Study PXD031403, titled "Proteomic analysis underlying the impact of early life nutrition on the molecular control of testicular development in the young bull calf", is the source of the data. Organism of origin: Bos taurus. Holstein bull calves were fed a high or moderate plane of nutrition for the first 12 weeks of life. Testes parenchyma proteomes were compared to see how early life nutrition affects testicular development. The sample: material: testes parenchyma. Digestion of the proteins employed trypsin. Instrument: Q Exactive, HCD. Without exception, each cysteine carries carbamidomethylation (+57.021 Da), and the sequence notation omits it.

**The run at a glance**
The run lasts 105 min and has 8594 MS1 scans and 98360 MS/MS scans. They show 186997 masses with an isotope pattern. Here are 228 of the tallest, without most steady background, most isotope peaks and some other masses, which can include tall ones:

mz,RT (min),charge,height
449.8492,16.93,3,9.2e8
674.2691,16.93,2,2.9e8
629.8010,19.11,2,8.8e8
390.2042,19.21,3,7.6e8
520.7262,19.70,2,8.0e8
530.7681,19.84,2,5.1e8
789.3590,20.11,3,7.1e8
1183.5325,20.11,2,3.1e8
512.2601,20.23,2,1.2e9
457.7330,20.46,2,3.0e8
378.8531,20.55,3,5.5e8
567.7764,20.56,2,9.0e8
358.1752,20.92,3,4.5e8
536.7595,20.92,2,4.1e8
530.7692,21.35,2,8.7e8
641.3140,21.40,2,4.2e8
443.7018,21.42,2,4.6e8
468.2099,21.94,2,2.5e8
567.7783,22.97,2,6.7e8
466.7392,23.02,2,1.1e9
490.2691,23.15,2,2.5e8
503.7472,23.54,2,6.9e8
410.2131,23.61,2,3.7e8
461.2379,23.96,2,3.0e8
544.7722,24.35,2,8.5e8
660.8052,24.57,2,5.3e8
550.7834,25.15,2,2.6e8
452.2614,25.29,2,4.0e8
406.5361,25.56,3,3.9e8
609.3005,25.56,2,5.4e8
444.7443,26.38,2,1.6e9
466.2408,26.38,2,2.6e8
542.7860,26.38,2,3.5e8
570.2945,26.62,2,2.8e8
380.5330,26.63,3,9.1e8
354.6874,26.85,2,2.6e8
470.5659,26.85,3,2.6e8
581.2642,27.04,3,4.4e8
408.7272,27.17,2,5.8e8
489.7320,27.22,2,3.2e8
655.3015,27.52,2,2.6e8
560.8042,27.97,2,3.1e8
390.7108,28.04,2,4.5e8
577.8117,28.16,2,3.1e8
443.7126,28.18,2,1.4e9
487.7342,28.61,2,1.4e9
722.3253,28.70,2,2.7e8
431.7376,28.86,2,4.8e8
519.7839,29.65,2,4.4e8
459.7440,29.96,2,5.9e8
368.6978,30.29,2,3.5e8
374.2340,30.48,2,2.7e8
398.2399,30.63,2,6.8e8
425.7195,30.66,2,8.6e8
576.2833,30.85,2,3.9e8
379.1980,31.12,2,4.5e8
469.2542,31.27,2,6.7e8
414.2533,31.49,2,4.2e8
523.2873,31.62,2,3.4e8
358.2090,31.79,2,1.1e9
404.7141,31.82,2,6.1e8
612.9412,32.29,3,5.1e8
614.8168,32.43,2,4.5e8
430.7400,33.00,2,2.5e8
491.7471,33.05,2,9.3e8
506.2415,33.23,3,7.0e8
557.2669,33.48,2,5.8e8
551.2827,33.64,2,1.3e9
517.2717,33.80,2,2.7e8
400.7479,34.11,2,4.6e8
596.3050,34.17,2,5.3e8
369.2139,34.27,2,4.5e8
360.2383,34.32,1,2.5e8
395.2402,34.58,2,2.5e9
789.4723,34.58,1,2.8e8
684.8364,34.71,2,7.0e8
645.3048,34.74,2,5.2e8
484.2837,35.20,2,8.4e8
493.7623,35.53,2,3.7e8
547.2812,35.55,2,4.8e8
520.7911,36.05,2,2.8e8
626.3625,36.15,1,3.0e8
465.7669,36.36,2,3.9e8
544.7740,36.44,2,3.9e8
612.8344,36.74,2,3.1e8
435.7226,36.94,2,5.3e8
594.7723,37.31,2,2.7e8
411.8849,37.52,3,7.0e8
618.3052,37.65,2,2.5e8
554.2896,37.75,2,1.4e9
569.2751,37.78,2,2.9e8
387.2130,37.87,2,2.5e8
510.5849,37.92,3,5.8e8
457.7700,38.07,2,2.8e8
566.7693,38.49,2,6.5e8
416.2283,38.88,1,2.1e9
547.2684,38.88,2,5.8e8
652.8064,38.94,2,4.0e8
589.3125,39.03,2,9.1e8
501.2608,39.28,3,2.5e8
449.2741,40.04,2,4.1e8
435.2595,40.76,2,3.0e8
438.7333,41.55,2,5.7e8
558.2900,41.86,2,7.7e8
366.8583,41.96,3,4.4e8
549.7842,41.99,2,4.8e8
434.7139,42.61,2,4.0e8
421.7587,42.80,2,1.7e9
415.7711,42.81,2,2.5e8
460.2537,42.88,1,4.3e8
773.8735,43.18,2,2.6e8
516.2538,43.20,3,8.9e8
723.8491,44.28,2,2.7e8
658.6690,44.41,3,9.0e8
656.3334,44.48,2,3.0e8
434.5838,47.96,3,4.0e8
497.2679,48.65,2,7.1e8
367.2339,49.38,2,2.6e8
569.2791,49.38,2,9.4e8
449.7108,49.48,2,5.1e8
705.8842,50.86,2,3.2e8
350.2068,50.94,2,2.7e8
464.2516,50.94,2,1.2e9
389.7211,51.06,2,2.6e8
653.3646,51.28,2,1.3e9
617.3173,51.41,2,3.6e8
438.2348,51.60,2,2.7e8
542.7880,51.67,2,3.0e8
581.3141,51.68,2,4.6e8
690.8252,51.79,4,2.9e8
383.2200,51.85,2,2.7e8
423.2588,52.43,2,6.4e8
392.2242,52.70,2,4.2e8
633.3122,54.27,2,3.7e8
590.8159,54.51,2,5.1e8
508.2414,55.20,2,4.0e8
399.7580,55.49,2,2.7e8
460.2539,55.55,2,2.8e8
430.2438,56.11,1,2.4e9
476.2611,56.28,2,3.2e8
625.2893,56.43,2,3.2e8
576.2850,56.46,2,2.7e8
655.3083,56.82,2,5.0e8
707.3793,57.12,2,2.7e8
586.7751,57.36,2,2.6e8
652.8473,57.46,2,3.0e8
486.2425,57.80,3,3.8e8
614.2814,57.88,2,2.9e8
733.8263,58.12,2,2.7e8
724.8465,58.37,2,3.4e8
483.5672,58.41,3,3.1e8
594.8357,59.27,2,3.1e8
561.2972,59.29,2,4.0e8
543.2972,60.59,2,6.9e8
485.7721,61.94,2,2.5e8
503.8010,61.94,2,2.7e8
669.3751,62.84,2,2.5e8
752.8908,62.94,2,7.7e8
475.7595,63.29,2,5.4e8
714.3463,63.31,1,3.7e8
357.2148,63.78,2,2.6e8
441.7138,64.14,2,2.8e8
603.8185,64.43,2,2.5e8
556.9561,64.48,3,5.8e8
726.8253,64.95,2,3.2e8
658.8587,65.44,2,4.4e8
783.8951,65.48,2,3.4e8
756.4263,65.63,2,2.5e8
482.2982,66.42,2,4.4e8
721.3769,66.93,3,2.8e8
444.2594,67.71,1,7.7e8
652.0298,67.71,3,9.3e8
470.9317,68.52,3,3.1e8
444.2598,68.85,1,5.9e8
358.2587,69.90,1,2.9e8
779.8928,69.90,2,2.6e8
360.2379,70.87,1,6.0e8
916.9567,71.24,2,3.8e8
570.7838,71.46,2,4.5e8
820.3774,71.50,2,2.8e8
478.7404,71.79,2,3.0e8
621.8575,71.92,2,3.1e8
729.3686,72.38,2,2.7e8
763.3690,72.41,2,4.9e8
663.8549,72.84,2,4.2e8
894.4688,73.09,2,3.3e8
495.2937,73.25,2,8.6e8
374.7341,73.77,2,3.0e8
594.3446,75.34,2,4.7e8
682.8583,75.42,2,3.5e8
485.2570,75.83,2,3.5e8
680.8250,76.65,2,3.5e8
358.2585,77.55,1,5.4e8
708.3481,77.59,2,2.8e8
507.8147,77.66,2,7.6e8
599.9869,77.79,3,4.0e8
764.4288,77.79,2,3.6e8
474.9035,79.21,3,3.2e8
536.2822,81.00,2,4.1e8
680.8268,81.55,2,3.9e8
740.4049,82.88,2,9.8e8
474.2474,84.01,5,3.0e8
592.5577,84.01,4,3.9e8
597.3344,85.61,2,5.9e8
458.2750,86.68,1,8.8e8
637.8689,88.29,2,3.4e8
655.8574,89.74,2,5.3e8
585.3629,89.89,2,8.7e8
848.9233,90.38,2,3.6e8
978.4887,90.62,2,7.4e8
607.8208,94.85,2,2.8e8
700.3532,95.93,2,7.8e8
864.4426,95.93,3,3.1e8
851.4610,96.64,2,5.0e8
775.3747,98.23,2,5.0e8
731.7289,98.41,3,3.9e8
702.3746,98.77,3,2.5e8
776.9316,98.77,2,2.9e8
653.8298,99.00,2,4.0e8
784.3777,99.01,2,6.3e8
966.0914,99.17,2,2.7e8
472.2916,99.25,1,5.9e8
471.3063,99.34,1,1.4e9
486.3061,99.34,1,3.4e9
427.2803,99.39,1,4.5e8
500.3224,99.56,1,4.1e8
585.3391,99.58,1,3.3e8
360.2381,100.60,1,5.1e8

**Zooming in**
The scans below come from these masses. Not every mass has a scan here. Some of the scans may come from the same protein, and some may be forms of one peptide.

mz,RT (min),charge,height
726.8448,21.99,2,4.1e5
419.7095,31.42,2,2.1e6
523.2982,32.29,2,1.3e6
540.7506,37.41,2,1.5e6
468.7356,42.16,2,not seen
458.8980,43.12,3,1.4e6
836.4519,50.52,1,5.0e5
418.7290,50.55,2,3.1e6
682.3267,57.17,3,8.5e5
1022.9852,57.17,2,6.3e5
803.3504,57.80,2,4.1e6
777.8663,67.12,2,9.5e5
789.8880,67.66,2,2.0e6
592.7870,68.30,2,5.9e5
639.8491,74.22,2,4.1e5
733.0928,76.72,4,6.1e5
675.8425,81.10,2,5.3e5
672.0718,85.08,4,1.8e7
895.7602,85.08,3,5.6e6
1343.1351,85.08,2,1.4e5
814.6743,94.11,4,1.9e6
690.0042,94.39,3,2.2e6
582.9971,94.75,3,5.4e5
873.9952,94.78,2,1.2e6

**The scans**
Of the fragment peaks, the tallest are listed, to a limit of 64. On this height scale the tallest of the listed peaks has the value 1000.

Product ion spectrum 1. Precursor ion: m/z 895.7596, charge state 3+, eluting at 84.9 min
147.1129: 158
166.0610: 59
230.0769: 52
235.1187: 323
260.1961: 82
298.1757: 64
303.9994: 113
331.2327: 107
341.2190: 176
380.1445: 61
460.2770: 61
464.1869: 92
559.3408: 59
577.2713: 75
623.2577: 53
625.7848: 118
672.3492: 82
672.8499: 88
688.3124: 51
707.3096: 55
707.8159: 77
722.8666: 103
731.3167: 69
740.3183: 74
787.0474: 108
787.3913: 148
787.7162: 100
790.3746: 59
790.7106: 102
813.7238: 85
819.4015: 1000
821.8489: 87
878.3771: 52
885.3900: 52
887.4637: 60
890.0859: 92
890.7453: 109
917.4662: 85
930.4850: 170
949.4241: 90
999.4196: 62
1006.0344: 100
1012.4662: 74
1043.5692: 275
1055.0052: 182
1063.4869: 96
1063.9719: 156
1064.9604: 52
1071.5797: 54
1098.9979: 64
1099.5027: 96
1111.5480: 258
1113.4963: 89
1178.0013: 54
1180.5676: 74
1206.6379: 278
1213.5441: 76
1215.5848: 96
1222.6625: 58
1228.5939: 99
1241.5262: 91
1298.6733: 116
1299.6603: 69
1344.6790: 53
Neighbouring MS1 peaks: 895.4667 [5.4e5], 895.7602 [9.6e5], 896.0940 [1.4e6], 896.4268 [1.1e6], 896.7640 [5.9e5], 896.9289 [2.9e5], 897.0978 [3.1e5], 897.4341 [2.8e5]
Annotated peaks: 147.1129 (y1); 260.1961 (y2); 331.2327 (y3); 460.2770 (y4); 559.3408 (y5); 930.4850 (y8); 1043.5692 (y9); 1206.6379 (y10); 672.3492 (y11^2); 722.8666 (y12^2); 787.3913 (y13^2); 917.4662 (y15^2); 1055.0052 (y17^2); 1111.5480 (y18^2); 787.0474 (y19^3); 1228.5939 (y20^2); 819.4015 (y20^3); 230.0769 (b2); 464.1869 (b4); 577.2713 (b5); 1241.5262 (b10); 740.3183 (b12^2); 821.8489 (b13^2); 878.3771 (b14^2); 1063.9719 (b17^2); 1113.4963 (b18^2); 1178.0013 (b19^2); 1213.5441 (b20^2); 731.3167 (b12-H2O^2); 890.0859 (precursor-NH3^3); 235.1187 (internal PH); 623.2577 (internal PHLCD); 672.8499 (y11^2 iso1)
Proposed peptides:
1. NDPHLCDFIETHYLNEQVEAIK	very strong, 99%
Source protein: Ferritin heavy chain (FTH1, O46414)

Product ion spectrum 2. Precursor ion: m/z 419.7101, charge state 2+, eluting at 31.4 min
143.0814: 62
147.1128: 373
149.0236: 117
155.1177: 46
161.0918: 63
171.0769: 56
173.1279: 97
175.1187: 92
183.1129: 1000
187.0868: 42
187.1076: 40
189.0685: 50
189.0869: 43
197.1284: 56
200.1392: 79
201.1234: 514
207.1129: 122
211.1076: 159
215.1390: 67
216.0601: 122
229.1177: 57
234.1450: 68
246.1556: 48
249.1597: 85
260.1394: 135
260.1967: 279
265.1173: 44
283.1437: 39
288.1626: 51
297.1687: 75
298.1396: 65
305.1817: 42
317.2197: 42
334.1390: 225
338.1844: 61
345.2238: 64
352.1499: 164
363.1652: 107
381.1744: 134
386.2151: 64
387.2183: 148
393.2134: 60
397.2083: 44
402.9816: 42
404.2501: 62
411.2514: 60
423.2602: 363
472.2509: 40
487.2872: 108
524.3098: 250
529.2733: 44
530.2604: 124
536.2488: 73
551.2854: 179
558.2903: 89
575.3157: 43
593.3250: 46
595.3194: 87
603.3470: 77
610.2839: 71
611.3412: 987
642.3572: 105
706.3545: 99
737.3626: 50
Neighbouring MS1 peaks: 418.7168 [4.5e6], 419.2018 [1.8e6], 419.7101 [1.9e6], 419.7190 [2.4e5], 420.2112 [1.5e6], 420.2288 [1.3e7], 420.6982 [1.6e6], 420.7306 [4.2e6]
Annotated peaks: 147.1128 (y1); 305.1817 (y3); 404.2501 (y4); 551.2854 (y5); 737.3626 (y6); 487.2872 (y5-CH4SO); 260.1394 (a2)
Proposed peptides:
1. TWM(ox)VGTK	strong, 90%
Source protein: EH-domain containing 2 (EHD2, Q2KJ47)

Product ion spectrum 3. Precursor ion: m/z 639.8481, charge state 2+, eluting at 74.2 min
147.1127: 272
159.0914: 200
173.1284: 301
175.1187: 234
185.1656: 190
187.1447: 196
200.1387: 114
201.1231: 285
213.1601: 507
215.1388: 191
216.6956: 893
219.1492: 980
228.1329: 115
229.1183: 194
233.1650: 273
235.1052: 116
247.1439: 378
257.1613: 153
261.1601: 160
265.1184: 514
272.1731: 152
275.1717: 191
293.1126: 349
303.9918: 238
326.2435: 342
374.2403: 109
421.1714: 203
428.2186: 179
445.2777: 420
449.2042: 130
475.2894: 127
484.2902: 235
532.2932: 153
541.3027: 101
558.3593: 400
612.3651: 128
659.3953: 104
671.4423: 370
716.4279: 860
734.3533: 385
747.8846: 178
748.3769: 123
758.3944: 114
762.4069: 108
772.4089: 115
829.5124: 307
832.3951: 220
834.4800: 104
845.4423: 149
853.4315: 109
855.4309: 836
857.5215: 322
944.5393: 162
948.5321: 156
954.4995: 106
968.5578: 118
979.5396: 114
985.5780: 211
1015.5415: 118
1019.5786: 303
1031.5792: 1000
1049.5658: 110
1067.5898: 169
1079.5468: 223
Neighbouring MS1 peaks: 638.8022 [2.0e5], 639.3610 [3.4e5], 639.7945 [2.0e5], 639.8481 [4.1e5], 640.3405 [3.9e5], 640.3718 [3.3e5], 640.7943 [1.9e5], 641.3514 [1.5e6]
Annotated peaks: 147.1127 (y1); 275.1717 (y2); 374.2403 (y3); 445.2777 (y4); 558.3593 (y5); 671.4423 (y6); 857.5215 (y7); 985.5780 (y8); 293.1126 (b2); 421.1714 (b3); 257.1613 (y2-H2O); 968.5578 (y8-NH3); 265.1184 (a2); 484.2902 (internal WIIA); 159.0914 (W immonium)
Proposed peptides:
1. YEQWIIAVQK with an M+1 precursor	very strong, 99%
Source protein: RNA helicase (RIGI, A0ABI0NX25)

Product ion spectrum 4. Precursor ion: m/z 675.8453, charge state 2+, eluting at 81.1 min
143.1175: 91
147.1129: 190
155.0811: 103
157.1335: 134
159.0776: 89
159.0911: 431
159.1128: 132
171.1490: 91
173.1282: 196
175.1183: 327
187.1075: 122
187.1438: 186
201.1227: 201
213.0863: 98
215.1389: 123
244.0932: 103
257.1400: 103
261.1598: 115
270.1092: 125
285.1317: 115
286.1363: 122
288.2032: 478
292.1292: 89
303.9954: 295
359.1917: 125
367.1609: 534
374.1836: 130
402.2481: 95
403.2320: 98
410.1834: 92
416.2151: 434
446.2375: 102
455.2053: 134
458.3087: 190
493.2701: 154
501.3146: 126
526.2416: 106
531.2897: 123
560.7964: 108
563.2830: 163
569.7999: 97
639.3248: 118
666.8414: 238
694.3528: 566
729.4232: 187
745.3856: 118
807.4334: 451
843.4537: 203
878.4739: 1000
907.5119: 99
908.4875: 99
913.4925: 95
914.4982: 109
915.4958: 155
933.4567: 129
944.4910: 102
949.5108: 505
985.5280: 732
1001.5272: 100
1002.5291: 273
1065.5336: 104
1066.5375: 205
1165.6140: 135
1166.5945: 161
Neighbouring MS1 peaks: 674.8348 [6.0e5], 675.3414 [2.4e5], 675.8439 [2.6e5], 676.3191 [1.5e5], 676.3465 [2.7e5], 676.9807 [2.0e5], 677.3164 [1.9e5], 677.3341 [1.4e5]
Annotated peaks: 175.1183 (y1); 288.2032 (y2); 403.2320 (y3); 531.2897 (y4); 694.3528 (y5); 807.4334 (y6); 878.4739 (y7); 949.5108 (y8); 455.2053 (b5-H2O); 526.2416 (b6-H2O); 639.3248 (b7-H2O); 666.8414 (precursor-H2O^2); 159.0911 (W immonium)
Proposed peptides:
1. AGSWAAIYQDIR	very strong, 99%
Source protein: Tyrosine-protein phosphatase non-receptor type (PTPN1, A0AAA9TFV5)

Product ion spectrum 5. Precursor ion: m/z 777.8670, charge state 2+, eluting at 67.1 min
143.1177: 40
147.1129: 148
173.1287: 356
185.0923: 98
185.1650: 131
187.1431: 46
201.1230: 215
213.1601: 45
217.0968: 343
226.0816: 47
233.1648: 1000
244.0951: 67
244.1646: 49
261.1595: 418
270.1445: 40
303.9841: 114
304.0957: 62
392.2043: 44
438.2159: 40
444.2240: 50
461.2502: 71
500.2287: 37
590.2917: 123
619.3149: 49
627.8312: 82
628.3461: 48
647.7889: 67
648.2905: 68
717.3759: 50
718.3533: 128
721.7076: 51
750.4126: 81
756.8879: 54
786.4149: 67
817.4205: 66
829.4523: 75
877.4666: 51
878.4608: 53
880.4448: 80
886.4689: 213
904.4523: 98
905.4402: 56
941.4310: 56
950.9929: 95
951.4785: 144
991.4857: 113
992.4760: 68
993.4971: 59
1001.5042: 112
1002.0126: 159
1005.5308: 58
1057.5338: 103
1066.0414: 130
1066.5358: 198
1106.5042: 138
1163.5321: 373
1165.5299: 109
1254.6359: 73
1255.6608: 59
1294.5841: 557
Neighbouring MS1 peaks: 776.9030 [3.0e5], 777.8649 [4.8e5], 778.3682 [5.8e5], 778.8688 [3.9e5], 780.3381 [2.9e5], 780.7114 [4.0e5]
Annotated peaks: 147.1129 (y1); 461.2502 (y3); 590.2917 (y4); 718.3533 (y5); 817.4205 (y6); 904.4523 (y7); 991.4857 (y8); 1106.5042 (y9); 1163.5321 (y10); 1294.5841 (y11); 647.7889 (y11^2); 261.1595 (b2); 392.2043 (b3); 444.2240 (y3-NH3); 233.1648 (a2); 304.0957 (internal MGD); 648.2905 (y11^2 iso1)
Proposed peptides:
1. FIMGDSSVQEQWK	very strong, 99%
Source protein: Tyrosine-protein phosphatase non-receptor type (PTPN1, A0AAA9TFV5)

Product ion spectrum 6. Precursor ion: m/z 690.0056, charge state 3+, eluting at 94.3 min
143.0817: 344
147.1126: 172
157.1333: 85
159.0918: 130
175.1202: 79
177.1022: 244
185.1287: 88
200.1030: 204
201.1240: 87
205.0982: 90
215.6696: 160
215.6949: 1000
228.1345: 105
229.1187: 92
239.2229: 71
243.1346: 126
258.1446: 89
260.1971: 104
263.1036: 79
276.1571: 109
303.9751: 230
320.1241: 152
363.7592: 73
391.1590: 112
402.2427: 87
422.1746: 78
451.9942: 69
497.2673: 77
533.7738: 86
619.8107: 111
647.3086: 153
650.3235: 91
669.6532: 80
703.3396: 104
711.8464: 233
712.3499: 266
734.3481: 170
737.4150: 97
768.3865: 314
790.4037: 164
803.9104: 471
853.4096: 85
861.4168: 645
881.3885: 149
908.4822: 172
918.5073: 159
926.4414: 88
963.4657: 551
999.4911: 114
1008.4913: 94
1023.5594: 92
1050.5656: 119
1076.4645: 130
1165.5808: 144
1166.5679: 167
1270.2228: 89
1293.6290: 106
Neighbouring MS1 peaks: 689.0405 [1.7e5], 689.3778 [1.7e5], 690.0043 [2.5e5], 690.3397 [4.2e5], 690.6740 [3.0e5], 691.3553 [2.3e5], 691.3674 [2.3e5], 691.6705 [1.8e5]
Annotated peaks: 147.1126 (y1); 276.1571 (y2); 1050.5656 (y8); 1165.5808 (y9); 1293.6290 (y10); 711.8464 (y11^2); 768.3865 (y12^2); 803.9104 (y13^2); 861.4168 (y14^2); 963.4657 (y16^2); 143.0817 (b2); 200.1030 (b3); 258.1446 (y2-H2O); 703.3396 (y11-NH3^2); 926.4414 (y15-NH3^2); 320.1241 (internal GFD); 391.1590 (internal AGFD); 712.3499 (y11^2 iso1)
Proposed peptides:
1. AAGFDAIEQDLTQRFEEK	very strong, 99%
Source protein: RNA helicase (RIGI, A0ABI0NX25)

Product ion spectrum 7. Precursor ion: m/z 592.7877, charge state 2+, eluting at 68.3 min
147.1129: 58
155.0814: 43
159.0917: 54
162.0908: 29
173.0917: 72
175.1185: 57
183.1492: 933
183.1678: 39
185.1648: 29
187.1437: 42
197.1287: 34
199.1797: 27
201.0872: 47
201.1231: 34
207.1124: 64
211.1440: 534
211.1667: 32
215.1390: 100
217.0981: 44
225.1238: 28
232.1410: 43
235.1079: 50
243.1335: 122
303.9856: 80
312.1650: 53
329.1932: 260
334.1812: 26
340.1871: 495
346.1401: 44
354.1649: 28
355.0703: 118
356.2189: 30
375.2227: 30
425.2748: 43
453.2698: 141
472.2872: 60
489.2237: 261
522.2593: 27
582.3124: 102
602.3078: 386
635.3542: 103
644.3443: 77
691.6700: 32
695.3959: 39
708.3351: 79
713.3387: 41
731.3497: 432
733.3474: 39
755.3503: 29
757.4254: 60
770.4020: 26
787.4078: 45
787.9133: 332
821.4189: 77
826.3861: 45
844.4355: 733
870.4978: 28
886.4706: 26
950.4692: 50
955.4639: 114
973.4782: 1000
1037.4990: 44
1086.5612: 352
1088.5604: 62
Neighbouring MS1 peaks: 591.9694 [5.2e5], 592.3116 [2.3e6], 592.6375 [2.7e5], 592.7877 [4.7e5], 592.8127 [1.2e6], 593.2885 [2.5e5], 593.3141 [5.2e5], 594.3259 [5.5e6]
Annotated peaks: 147.1129 (y1); 375.2227 (y3); 522.2593 (y4); 708.3351 (y5); 821.4189 (y6); 950.4692 (y7); 1037.4990 (y8); 235.1079 (b2); 644.3443 (y5-CH4SO); 757.4254 (y6-CH4SO); 886.4706 (y7-CH4SO); 217.0981 (b2-H2O); 346.1401 (b3-H2O); 207.1124 (a2); 159.0917 (W immonium)
Proposed peptides:
1. FSELWM(ox)VEK	strong, 90%
Source protein: RNA helicase (RIGI, A0ABI0NX25)
Another precursor seems to contribute: PLELELCPGR (2+, m/z 592.31): 175.1185 (y1); 211.1440 (b2); 232.1410 (y2); 329.1932 (y3); 340.1871 (b3); 453.2698 (b4); 489.2237 (y4); 582.3124 (b5); 602.3078 (y5); 695.3959 (b6); 731.3497 (y6); 844.4355 (y7); 973.4782 (y8); 1086.5612 (y9)

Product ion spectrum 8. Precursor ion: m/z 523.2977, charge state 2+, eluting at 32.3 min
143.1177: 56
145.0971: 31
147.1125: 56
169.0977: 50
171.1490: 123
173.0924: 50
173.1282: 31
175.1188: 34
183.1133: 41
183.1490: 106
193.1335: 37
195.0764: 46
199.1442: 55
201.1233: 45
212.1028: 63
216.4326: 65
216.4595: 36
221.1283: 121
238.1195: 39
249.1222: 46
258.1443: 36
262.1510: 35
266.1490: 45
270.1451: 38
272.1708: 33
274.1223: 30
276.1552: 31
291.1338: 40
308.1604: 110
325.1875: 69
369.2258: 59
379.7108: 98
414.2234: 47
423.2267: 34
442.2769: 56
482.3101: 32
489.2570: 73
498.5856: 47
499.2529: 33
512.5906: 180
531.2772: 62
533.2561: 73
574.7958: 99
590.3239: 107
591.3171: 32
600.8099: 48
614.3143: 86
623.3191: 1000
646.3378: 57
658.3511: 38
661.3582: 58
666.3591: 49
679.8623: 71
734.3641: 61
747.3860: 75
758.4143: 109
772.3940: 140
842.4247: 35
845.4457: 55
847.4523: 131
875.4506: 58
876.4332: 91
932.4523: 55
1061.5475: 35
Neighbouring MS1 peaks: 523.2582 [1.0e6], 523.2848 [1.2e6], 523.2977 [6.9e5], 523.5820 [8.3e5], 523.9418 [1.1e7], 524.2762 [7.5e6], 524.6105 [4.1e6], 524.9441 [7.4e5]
Annotated peaks: 147.1125 (y1); 590.3239 (y6); 734.3641 (y8); 847.4523 (y9); 199.1442 (b2); 258.1443 (y5-H2O^2); 171.1490 (a2)
Proposed peptides:
1. VVLGSGISEGK	very weak, 30%
2. VVLDQTGVSK	very weak, 25%
3. other	weak, 45%
The evidence is split between these peptides.

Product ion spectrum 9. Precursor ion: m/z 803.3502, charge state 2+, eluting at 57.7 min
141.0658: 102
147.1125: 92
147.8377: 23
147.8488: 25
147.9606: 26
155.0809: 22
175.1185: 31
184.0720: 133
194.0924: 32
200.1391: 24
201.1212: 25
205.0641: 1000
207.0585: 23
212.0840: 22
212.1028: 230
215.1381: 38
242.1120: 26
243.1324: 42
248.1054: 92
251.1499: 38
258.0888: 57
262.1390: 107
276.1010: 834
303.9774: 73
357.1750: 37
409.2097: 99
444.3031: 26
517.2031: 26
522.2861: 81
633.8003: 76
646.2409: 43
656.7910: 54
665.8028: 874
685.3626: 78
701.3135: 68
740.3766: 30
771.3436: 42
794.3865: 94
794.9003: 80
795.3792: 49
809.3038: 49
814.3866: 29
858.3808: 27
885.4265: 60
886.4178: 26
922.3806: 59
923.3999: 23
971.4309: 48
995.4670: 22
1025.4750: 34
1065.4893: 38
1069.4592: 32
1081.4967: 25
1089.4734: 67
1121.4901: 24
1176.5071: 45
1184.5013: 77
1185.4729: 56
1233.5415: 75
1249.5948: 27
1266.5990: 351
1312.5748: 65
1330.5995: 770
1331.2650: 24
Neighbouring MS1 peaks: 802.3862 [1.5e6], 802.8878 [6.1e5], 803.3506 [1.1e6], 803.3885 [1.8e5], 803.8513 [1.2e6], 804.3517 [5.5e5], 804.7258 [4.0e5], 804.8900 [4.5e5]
Annotated peaks: 147.1125 (y1); 262.1390 (y2); 409.2097 (y3); 522.2861 (y4); 685.3626 (y5); 814.3866 (y6); 885.4265 (y7); 1089.4734 (y9); 1176.5071 (y10); 1233.5415 (y11); 1330.5995 (y12); 665.8028 (y12^2); 701.3135 (y13^2); 205.0641 (b2); 276.1010 (b3); 517.2031 (b6); 1266.5990 (y12-CH4SO); 1312.5748 (y12-H2O); 633.8003 (y12-CH4SO^2); 656.7910 (y12-H2O^2); 141.0658 (b2-CH4SO); 212.1028 (b3-CH4SO); 258.0888 (b3-H2O); 248.1054 (a3); 771.3436 (precursor-CH4SO^2); 155.0809 (internal PG); 242.1120 (internal PGS)
Proposed peptides:
1. M(ox)GAPGSGM(ox)AEYLFDK	very strong, 99%
Source protein: Ferritin heavy chain (FTH1, O46414)

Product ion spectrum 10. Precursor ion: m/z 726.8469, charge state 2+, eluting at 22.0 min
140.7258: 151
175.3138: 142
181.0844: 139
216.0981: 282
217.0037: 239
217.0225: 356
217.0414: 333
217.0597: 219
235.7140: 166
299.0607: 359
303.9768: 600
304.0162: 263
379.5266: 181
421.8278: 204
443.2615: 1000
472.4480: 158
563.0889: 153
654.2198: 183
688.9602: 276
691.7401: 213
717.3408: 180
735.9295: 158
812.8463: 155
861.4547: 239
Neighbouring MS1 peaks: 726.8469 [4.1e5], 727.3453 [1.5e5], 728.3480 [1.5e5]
Annotated peaks: 443.2615 (y4); 861.4547 (y8); 216.0981 (b2)
Proposed peptides:
1. TNQTM(ox)GM(ox)TLPAQK	strong, 90%
Source protein: RNA helicase (RIGI, A0ABI0NX25)

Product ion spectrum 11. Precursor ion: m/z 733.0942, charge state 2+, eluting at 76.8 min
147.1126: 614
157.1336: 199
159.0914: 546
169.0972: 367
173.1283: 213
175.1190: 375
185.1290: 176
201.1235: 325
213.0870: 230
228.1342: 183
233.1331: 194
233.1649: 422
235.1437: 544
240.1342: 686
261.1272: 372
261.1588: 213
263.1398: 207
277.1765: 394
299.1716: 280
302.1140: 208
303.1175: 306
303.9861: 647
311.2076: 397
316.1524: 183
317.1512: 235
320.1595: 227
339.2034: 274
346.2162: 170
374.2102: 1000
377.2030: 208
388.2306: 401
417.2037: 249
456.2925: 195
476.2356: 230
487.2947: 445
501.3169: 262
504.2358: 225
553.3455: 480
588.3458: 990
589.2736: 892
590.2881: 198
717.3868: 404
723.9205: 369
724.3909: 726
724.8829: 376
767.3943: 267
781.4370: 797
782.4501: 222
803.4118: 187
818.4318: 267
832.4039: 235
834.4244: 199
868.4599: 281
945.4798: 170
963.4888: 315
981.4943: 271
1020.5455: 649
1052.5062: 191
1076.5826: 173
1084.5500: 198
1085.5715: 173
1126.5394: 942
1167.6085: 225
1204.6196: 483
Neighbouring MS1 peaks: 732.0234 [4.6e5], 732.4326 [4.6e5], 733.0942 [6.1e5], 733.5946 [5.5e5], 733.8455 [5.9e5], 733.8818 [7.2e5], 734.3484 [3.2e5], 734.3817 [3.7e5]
Annotated peaks: -
Proposed peptides: no confident match

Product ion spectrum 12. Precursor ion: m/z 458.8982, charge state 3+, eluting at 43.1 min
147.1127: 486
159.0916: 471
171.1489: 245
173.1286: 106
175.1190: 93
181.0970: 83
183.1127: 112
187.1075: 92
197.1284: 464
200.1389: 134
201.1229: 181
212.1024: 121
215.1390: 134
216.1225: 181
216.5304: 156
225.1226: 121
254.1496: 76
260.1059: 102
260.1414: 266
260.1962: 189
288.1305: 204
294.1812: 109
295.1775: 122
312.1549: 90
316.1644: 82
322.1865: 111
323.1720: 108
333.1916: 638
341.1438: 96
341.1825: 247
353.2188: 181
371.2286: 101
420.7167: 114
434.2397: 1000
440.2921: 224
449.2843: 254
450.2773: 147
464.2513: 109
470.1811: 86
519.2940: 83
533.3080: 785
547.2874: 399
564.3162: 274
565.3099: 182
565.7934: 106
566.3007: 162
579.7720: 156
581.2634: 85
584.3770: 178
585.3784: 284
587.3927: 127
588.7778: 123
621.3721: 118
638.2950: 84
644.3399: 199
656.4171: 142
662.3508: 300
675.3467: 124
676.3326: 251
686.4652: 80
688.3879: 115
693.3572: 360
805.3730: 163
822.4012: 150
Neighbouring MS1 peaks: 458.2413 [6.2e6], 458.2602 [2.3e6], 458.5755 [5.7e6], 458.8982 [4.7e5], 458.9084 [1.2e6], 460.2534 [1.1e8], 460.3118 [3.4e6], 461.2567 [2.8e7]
Annotated peaks: -
Proposed peptides: unknown

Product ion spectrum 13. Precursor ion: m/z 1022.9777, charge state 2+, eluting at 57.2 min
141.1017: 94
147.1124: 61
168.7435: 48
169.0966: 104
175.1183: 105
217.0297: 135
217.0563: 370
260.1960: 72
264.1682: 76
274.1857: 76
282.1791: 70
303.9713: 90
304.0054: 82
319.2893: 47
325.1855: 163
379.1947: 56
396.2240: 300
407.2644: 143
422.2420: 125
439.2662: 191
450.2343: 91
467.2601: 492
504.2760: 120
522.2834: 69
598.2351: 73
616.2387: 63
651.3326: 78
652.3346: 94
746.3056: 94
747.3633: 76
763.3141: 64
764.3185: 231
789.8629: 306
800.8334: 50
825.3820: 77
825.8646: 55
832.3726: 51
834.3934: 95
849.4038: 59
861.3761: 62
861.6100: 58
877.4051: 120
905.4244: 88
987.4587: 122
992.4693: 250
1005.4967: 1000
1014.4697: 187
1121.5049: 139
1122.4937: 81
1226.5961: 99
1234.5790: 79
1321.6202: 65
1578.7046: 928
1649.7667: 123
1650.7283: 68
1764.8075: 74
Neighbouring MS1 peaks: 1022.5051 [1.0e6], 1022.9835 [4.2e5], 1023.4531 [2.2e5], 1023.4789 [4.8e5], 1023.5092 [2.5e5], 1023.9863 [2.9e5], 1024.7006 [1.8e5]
Annotated peaks: 175.1183 (y1); 274.1857 (y2); 504.2760 (y4); 747.3633 (y6); 834.3934 (y7); 905.4244 (y8); 992.4693 (y9); 1121.5049 (y10); 1234.5790 (y11); 1321.6202 (y12); 1578.7046 (y14); 789.8629 (y14^2); 825.3820 (y15^2); 987.4587 (y18^2); 169.0966 (b2); 282.1791 (b3); 396.2240 (b4); 467.2601 (b5); 264.1682 (b3-H2O); 379.1947 (b4-NH3); 450.2343 (b5-NH3); 141.1017 (a2); 439.2662 (a5); 1014.4697 (precursor-NH3^2); 325.1855 (internal PLN)
Proposed peptides:
1. APLNAPCSLESASQDTEVR	strong, 90%
Source protein: Tyrosine-protein phosphatase non-receptor type (PTPN1, A0AAA9TFV5)

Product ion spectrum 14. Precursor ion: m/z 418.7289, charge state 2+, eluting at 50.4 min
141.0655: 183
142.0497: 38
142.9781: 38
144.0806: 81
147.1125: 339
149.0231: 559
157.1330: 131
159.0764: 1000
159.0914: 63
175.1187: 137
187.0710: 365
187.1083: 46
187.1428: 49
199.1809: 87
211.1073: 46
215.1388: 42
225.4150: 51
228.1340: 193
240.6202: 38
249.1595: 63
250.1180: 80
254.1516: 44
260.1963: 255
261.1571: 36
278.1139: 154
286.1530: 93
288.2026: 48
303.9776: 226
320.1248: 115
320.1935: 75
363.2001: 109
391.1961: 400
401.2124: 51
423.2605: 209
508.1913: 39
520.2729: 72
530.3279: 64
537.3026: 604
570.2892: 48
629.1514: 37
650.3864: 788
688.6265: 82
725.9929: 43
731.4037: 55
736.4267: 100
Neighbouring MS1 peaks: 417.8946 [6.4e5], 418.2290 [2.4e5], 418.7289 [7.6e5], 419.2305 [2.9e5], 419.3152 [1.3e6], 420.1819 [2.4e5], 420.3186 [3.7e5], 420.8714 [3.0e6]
Annotated peaks: 147.1125 (y1); 260.1963 (y2); 423.2605 (y3); 537.3026 (y4); 650.3864 (y5); 187.0710 (b2); 520.2729 (y4-NH3); 159.0764 (a2); 228.1340 (internal LN); 250.1180 (internal NY-CO); 278.1139 (internal NY); 391.1961 (internal LNY)
Proposed peptides:
1. DALNYLK	very strong, 98%
Source protein: RNA helicase (RIGI, A0ABI0NX25)

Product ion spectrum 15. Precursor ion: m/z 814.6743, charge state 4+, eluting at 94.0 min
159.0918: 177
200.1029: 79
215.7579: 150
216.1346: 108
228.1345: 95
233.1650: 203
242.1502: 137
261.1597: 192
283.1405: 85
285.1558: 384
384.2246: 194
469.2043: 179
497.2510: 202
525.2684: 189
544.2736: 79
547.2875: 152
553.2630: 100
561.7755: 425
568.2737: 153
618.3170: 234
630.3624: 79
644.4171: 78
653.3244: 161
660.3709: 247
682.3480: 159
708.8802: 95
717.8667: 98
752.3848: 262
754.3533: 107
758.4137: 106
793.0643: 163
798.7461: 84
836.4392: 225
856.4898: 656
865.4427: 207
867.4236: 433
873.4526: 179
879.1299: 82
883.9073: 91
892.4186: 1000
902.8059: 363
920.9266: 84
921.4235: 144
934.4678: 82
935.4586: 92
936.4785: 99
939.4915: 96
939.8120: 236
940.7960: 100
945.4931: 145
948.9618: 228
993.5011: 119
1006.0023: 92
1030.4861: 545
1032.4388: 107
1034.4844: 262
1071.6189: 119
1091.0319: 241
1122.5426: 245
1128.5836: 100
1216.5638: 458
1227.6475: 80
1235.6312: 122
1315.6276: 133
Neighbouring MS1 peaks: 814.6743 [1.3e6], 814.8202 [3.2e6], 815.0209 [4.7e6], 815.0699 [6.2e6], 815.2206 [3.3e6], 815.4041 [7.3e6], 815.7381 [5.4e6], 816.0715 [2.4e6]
Annotated peaks: 525.2684 (y5); 653.3244 (y6); 752.3848 (y7); 867.4236 (y8); 865.4427 (b8); 993.5011 (b9); 497.2510 (b9^2); 1122.5426 (b10); 561.7755 (b10^2); 717.8667 (b14^2); 921.4235 (y9-NH3); 553.2630 (b10-NH3^2); 708.8802 (b14-H2O^2)
Proposed peptides:
1. AAPSRPREQEAAGIQVRPSGKMADVQGAEVK and a sodium ion in place of a proton (+21.982 Da), position not fixed by the fragments	weak, 40%
2. other	weak, 60%
Source protein: Lysine--tRNA ligase (KARS1, F1MMK8), if the peptide is right

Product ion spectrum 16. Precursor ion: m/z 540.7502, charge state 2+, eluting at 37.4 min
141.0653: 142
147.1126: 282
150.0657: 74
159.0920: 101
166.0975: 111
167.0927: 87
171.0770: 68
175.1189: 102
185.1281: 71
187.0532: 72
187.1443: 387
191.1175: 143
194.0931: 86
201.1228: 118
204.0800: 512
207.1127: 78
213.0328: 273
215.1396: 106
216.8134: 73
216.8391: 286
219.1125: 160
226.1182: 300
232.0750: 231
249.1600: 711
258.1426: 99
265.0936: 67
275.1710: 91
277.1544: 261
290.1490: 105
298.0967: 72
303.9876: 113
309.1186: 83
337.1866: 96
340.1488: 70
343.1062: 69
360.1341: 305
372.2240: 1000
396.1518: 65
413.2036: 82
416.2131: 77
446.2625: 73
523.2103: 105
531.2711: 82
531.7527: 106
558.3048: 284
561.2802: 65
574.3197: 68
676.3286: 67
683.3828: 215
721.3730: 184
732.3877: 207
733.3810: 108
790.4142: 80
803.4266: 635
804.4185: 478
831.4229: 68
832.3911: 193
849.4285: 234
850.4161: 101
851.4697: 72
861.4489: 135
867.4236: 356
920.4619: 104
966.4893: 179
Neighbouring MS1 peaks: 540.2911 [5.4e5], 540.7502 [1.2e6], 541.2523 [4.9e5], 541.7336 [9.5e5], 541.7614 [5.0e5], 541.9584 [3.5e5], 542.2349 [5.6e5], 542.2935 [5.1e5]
Annotated peaks: 147.1126 (y1); 275.1710 (y2); 372.2240 (y3); 558.3048 (y4); 721.3730 (y5); 849.4285 (y6); 920.4619 (y7); 232.0750 (b2); 360.1341 (b3); 258.1426 (y2-NH3); 832.3911 (y6-NH3); 343.1062 (b3-NH3); 204.0800 (a2); 159.0920 (W immonium)
Proposed peptides:
1. CAQYWPQK	very strong, 99%
Source protein: Tyrosine-protein phosphatase non-receptor type (PTPN1, A0AAA9TFV5)
Another precursor seems to contribute: IYAGTGALEGK (2+, m/z 540.29): 277.1544 (b2); 446.2625 (y4); 574.3197 (y6); 732.3877 (y8); 803.4266 (y9); 966.4893 (y10)

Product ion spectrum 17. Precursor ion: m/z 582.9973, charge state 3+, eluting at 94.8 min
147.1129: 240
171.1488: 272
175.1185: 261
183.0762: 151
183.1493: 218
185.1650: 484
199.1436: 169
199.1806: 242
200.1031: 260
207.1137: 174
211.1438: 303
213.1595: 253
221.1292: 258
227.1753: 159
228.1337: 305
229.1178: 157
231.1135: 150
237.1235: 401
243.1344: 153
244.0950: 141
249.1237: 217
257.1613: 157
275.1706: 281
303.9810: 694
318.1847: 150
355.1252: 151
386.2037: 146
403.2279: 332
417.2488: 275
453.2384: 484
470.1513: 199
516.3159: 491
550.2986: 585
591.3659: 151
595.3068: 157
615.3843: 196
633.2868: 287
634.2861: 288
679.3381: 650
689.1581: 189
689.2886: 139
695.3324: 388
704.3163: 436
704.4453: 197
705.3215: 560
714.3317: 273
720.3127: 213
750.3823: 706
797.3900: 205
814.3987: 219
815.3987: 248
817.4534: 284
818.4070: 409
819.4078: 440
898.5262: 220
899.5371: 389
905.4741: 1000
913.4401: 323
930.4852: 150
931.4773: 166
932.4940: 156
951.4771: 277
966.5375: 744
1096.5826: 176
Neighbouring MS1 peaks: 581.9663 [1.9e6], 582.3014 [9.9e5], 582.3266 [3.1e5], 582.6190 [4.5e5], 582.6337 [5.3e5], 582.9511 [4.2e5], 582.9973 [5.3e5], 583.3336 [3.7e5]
Annotated peaks: 147.1129 (y1); 275.1706 (y2); 403.2279 (y3); 695.3324 (y5); 905.4741 (y7); 453.2384 (y7^2); 199.1436 (b2); 516.3159 (b5); 615.3843 (b6); 257.1613 (y2-H2O); 386.2037 (y3-NH3); 171.1488 (a2); 417.2488 (internal VVFA)
Proposed peptides:
1. VVVFAVQVPLYEQQK	very strong, 99%
Source protein: RNA helicase (RIGI, A0ABI0NX25)
Another precursor seems to contribute: TFVQEDIYAEFVER (3+, m/z 582.62): 175.1185 (y1); 249.1237 (b2); 550.2986 (y4); 679.3381 (y5); 720.3127 (b6); 913.4401 (y7)

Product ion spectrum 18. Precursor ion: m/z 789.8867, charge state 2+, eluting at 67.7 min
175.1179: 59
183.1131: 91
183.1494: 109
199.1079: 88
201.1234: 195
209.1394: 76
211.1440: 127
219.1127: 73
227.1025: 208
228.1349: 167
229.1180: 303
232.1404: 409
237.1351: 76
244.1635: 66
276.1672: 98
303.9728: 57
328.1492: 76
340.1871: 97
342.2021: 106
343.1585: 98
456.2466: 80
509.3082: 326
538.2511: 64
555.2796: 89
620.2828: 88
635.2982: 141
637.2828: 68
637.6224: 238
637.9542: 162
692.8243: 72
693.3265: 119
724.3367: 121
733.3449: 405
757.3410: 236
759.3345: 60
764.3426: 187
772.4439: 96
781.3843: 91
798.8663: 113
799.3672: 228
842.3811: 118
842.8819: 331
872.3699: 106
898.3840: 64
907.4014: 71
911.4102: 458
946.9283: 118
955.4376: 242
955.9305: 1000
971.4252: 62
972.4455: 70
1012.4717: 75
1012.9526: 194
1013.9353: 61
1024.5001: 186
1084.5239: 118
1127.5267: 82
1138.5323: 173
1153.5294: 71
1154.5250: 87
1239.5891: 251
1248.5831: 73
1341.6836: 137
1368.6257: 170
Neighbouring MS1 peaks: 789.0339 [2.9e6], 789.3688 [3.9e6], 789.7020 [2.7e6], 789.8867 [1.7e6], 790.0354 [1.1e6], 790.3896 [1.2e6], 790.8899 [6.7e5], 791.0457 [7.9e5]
Annotated peaks: 175.1179 (y1); 276.1672 (y2); 635.2982 (y5); 764.3426 (y6); 911.4102 (y7); 1024.5001 (y8); 1138.5323 (y9); 1239.5891 (y10); 1368.6257 (y11); 733.3449 (y12^2); 211.1440 (b2); 340.1871 (b3); 555.2796 (b5); 724.3367 (y12-H2O^2); 538.2511 (b5-NH3); 183.1494 (a2); 781.3843 (precursor-NH3^2); 328.1492 (internal PET)
Proposed peptides:
1. LPETNLFETEETR	very strong, 99%
Source protein: Lysine--tRNA ligase (KARS1, F1MMK8)

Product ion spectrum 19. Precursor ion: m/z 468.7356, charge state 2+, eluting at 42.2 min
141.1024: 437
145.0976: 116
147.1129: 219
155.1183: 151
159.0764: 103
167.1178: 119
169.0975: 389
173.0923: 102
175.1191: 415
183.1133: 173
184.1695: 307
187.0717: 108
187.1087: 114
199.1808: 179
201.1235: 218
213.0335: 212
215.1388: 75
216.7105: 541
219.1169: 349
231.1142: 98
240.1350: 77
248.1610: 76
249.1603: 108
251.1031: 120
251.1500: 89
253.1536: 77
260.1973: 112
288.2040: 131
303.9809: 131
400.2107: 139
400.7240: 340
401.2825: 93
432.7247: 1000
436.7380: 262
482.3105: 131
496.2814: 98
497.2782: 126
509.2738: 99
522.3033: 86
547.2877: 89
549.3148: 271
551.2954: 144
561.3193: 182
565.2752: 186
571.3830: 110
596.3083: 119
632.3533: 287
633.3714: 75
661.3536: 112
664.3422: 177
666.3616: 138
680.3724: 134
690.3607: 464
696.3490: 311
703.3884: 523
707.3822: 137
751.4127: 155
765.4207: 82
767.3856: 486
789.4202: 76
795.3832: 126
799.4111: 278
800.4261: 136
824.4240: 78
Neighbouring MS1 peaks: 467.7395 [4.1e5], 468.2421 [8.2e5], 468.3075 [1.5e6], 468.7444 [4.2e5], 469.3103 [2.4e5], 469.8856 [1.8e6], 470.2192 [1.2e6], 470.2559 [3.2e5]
Annotated peaks: 175.1191 (y1); 288.2040 (y2); 401.2825 (y3); 561.3193 (y4); 690.3607 (y5); 789.4202 (y6); 183.1133 (b2-CH4SO); 219.1169 (a2); 436.7380 (precursor-CH4SO^2)
Proposed peptides:
1. M(ox)VECLLR	strong, 90%
Source protein: RNA helicase (RIGI, A0ABI0NX25)

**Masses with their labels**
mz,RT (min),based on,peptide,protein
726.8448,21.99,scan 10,TNQTM(ox)GM(ox)TLPAQK,RIGI
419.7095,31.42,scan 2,TWM(ox)VGTK,EHD2
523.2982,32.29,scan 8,VVLGSGISEGK (only a guess),-
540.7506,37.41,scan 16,CAQYWPQK,PTPN1
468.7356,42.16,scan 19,M(ox)VECLLR,RIGI
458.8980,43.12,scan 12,no label,-
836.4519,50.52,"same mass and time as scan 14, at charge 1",DALNYLK,RIGI
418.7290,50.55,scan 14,DALNYLK,RIGI
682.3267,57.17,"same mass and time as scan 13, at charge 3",APLNAPCSLESASQDTEVR,PTPN1
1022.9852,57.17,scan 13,APLNAPCSLESASQDTEVR,PTPN1
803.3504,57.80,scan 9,M(ox)GAPGSGM(ox)AEYLFDK,FTH1
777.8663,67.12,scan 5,FIMGDSSVQEQWK,PTPN1
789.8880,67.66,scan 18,LPETNLFETEETR,KARS1
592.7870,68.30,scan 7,FSELWM(ox)VEK,RIGI
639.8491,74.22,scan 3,YEQWIIAVQK with an M+1 precursor,RIGI
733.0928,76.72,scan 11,no label,-
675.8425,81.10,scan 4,AGSWAAIYQDIR,PTPN1
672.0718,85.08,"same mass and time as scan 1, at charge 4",NDPHLCDFIETHYLNEQVEAIK,FTH1
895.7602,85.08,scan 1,NDPHLCDFIETHYLNEQVEAIK,FTH1
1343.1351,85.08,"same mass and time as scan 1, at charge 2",NDPHLCDFIETHYLNEQVEAIK,FTH1
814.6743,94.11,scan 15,AAPSRPREQEAAGIQVRPSGKMADVQGAEVK with a sodium ion in place of a proton (+21.982 Da); the site is not settled (only a guess),"KARS1, if the peptide is right"
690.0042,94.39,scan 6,AAGFDAIEQDLTQRFEEK,RIGI
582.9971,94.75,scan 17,VVVFAVQVPLYEQQK,RIGI
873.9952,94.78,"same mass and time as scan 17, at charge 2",VVVFAVQVPLYEQQK,RIGI

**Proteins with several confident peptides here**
- Scans 1 and 9: 2 peptides of Ferritin heavy chain (FTH1, O46414). These scans cover residues 126-147 and 159-173 of its 181 residues.
- Scans 3, 6, 7, 10, 14, 17 and 19: 7 peptides of RNA helicase (RIGI, A0ABI0NX25). These scans cover residues 230-236, 257-265, 366-380, 587-596, 640-646, 654-671 and 745-757 of its 1017 residues.
- Scans 4, 5, 13 and 16: 4 peptides of Tyrosine-protein phosphatase non-receptor type (PTPN1, A0AAA9TFV5). These scans cover residues 13-24, 121-128, 280-292 and 354-372 of its 429 residues.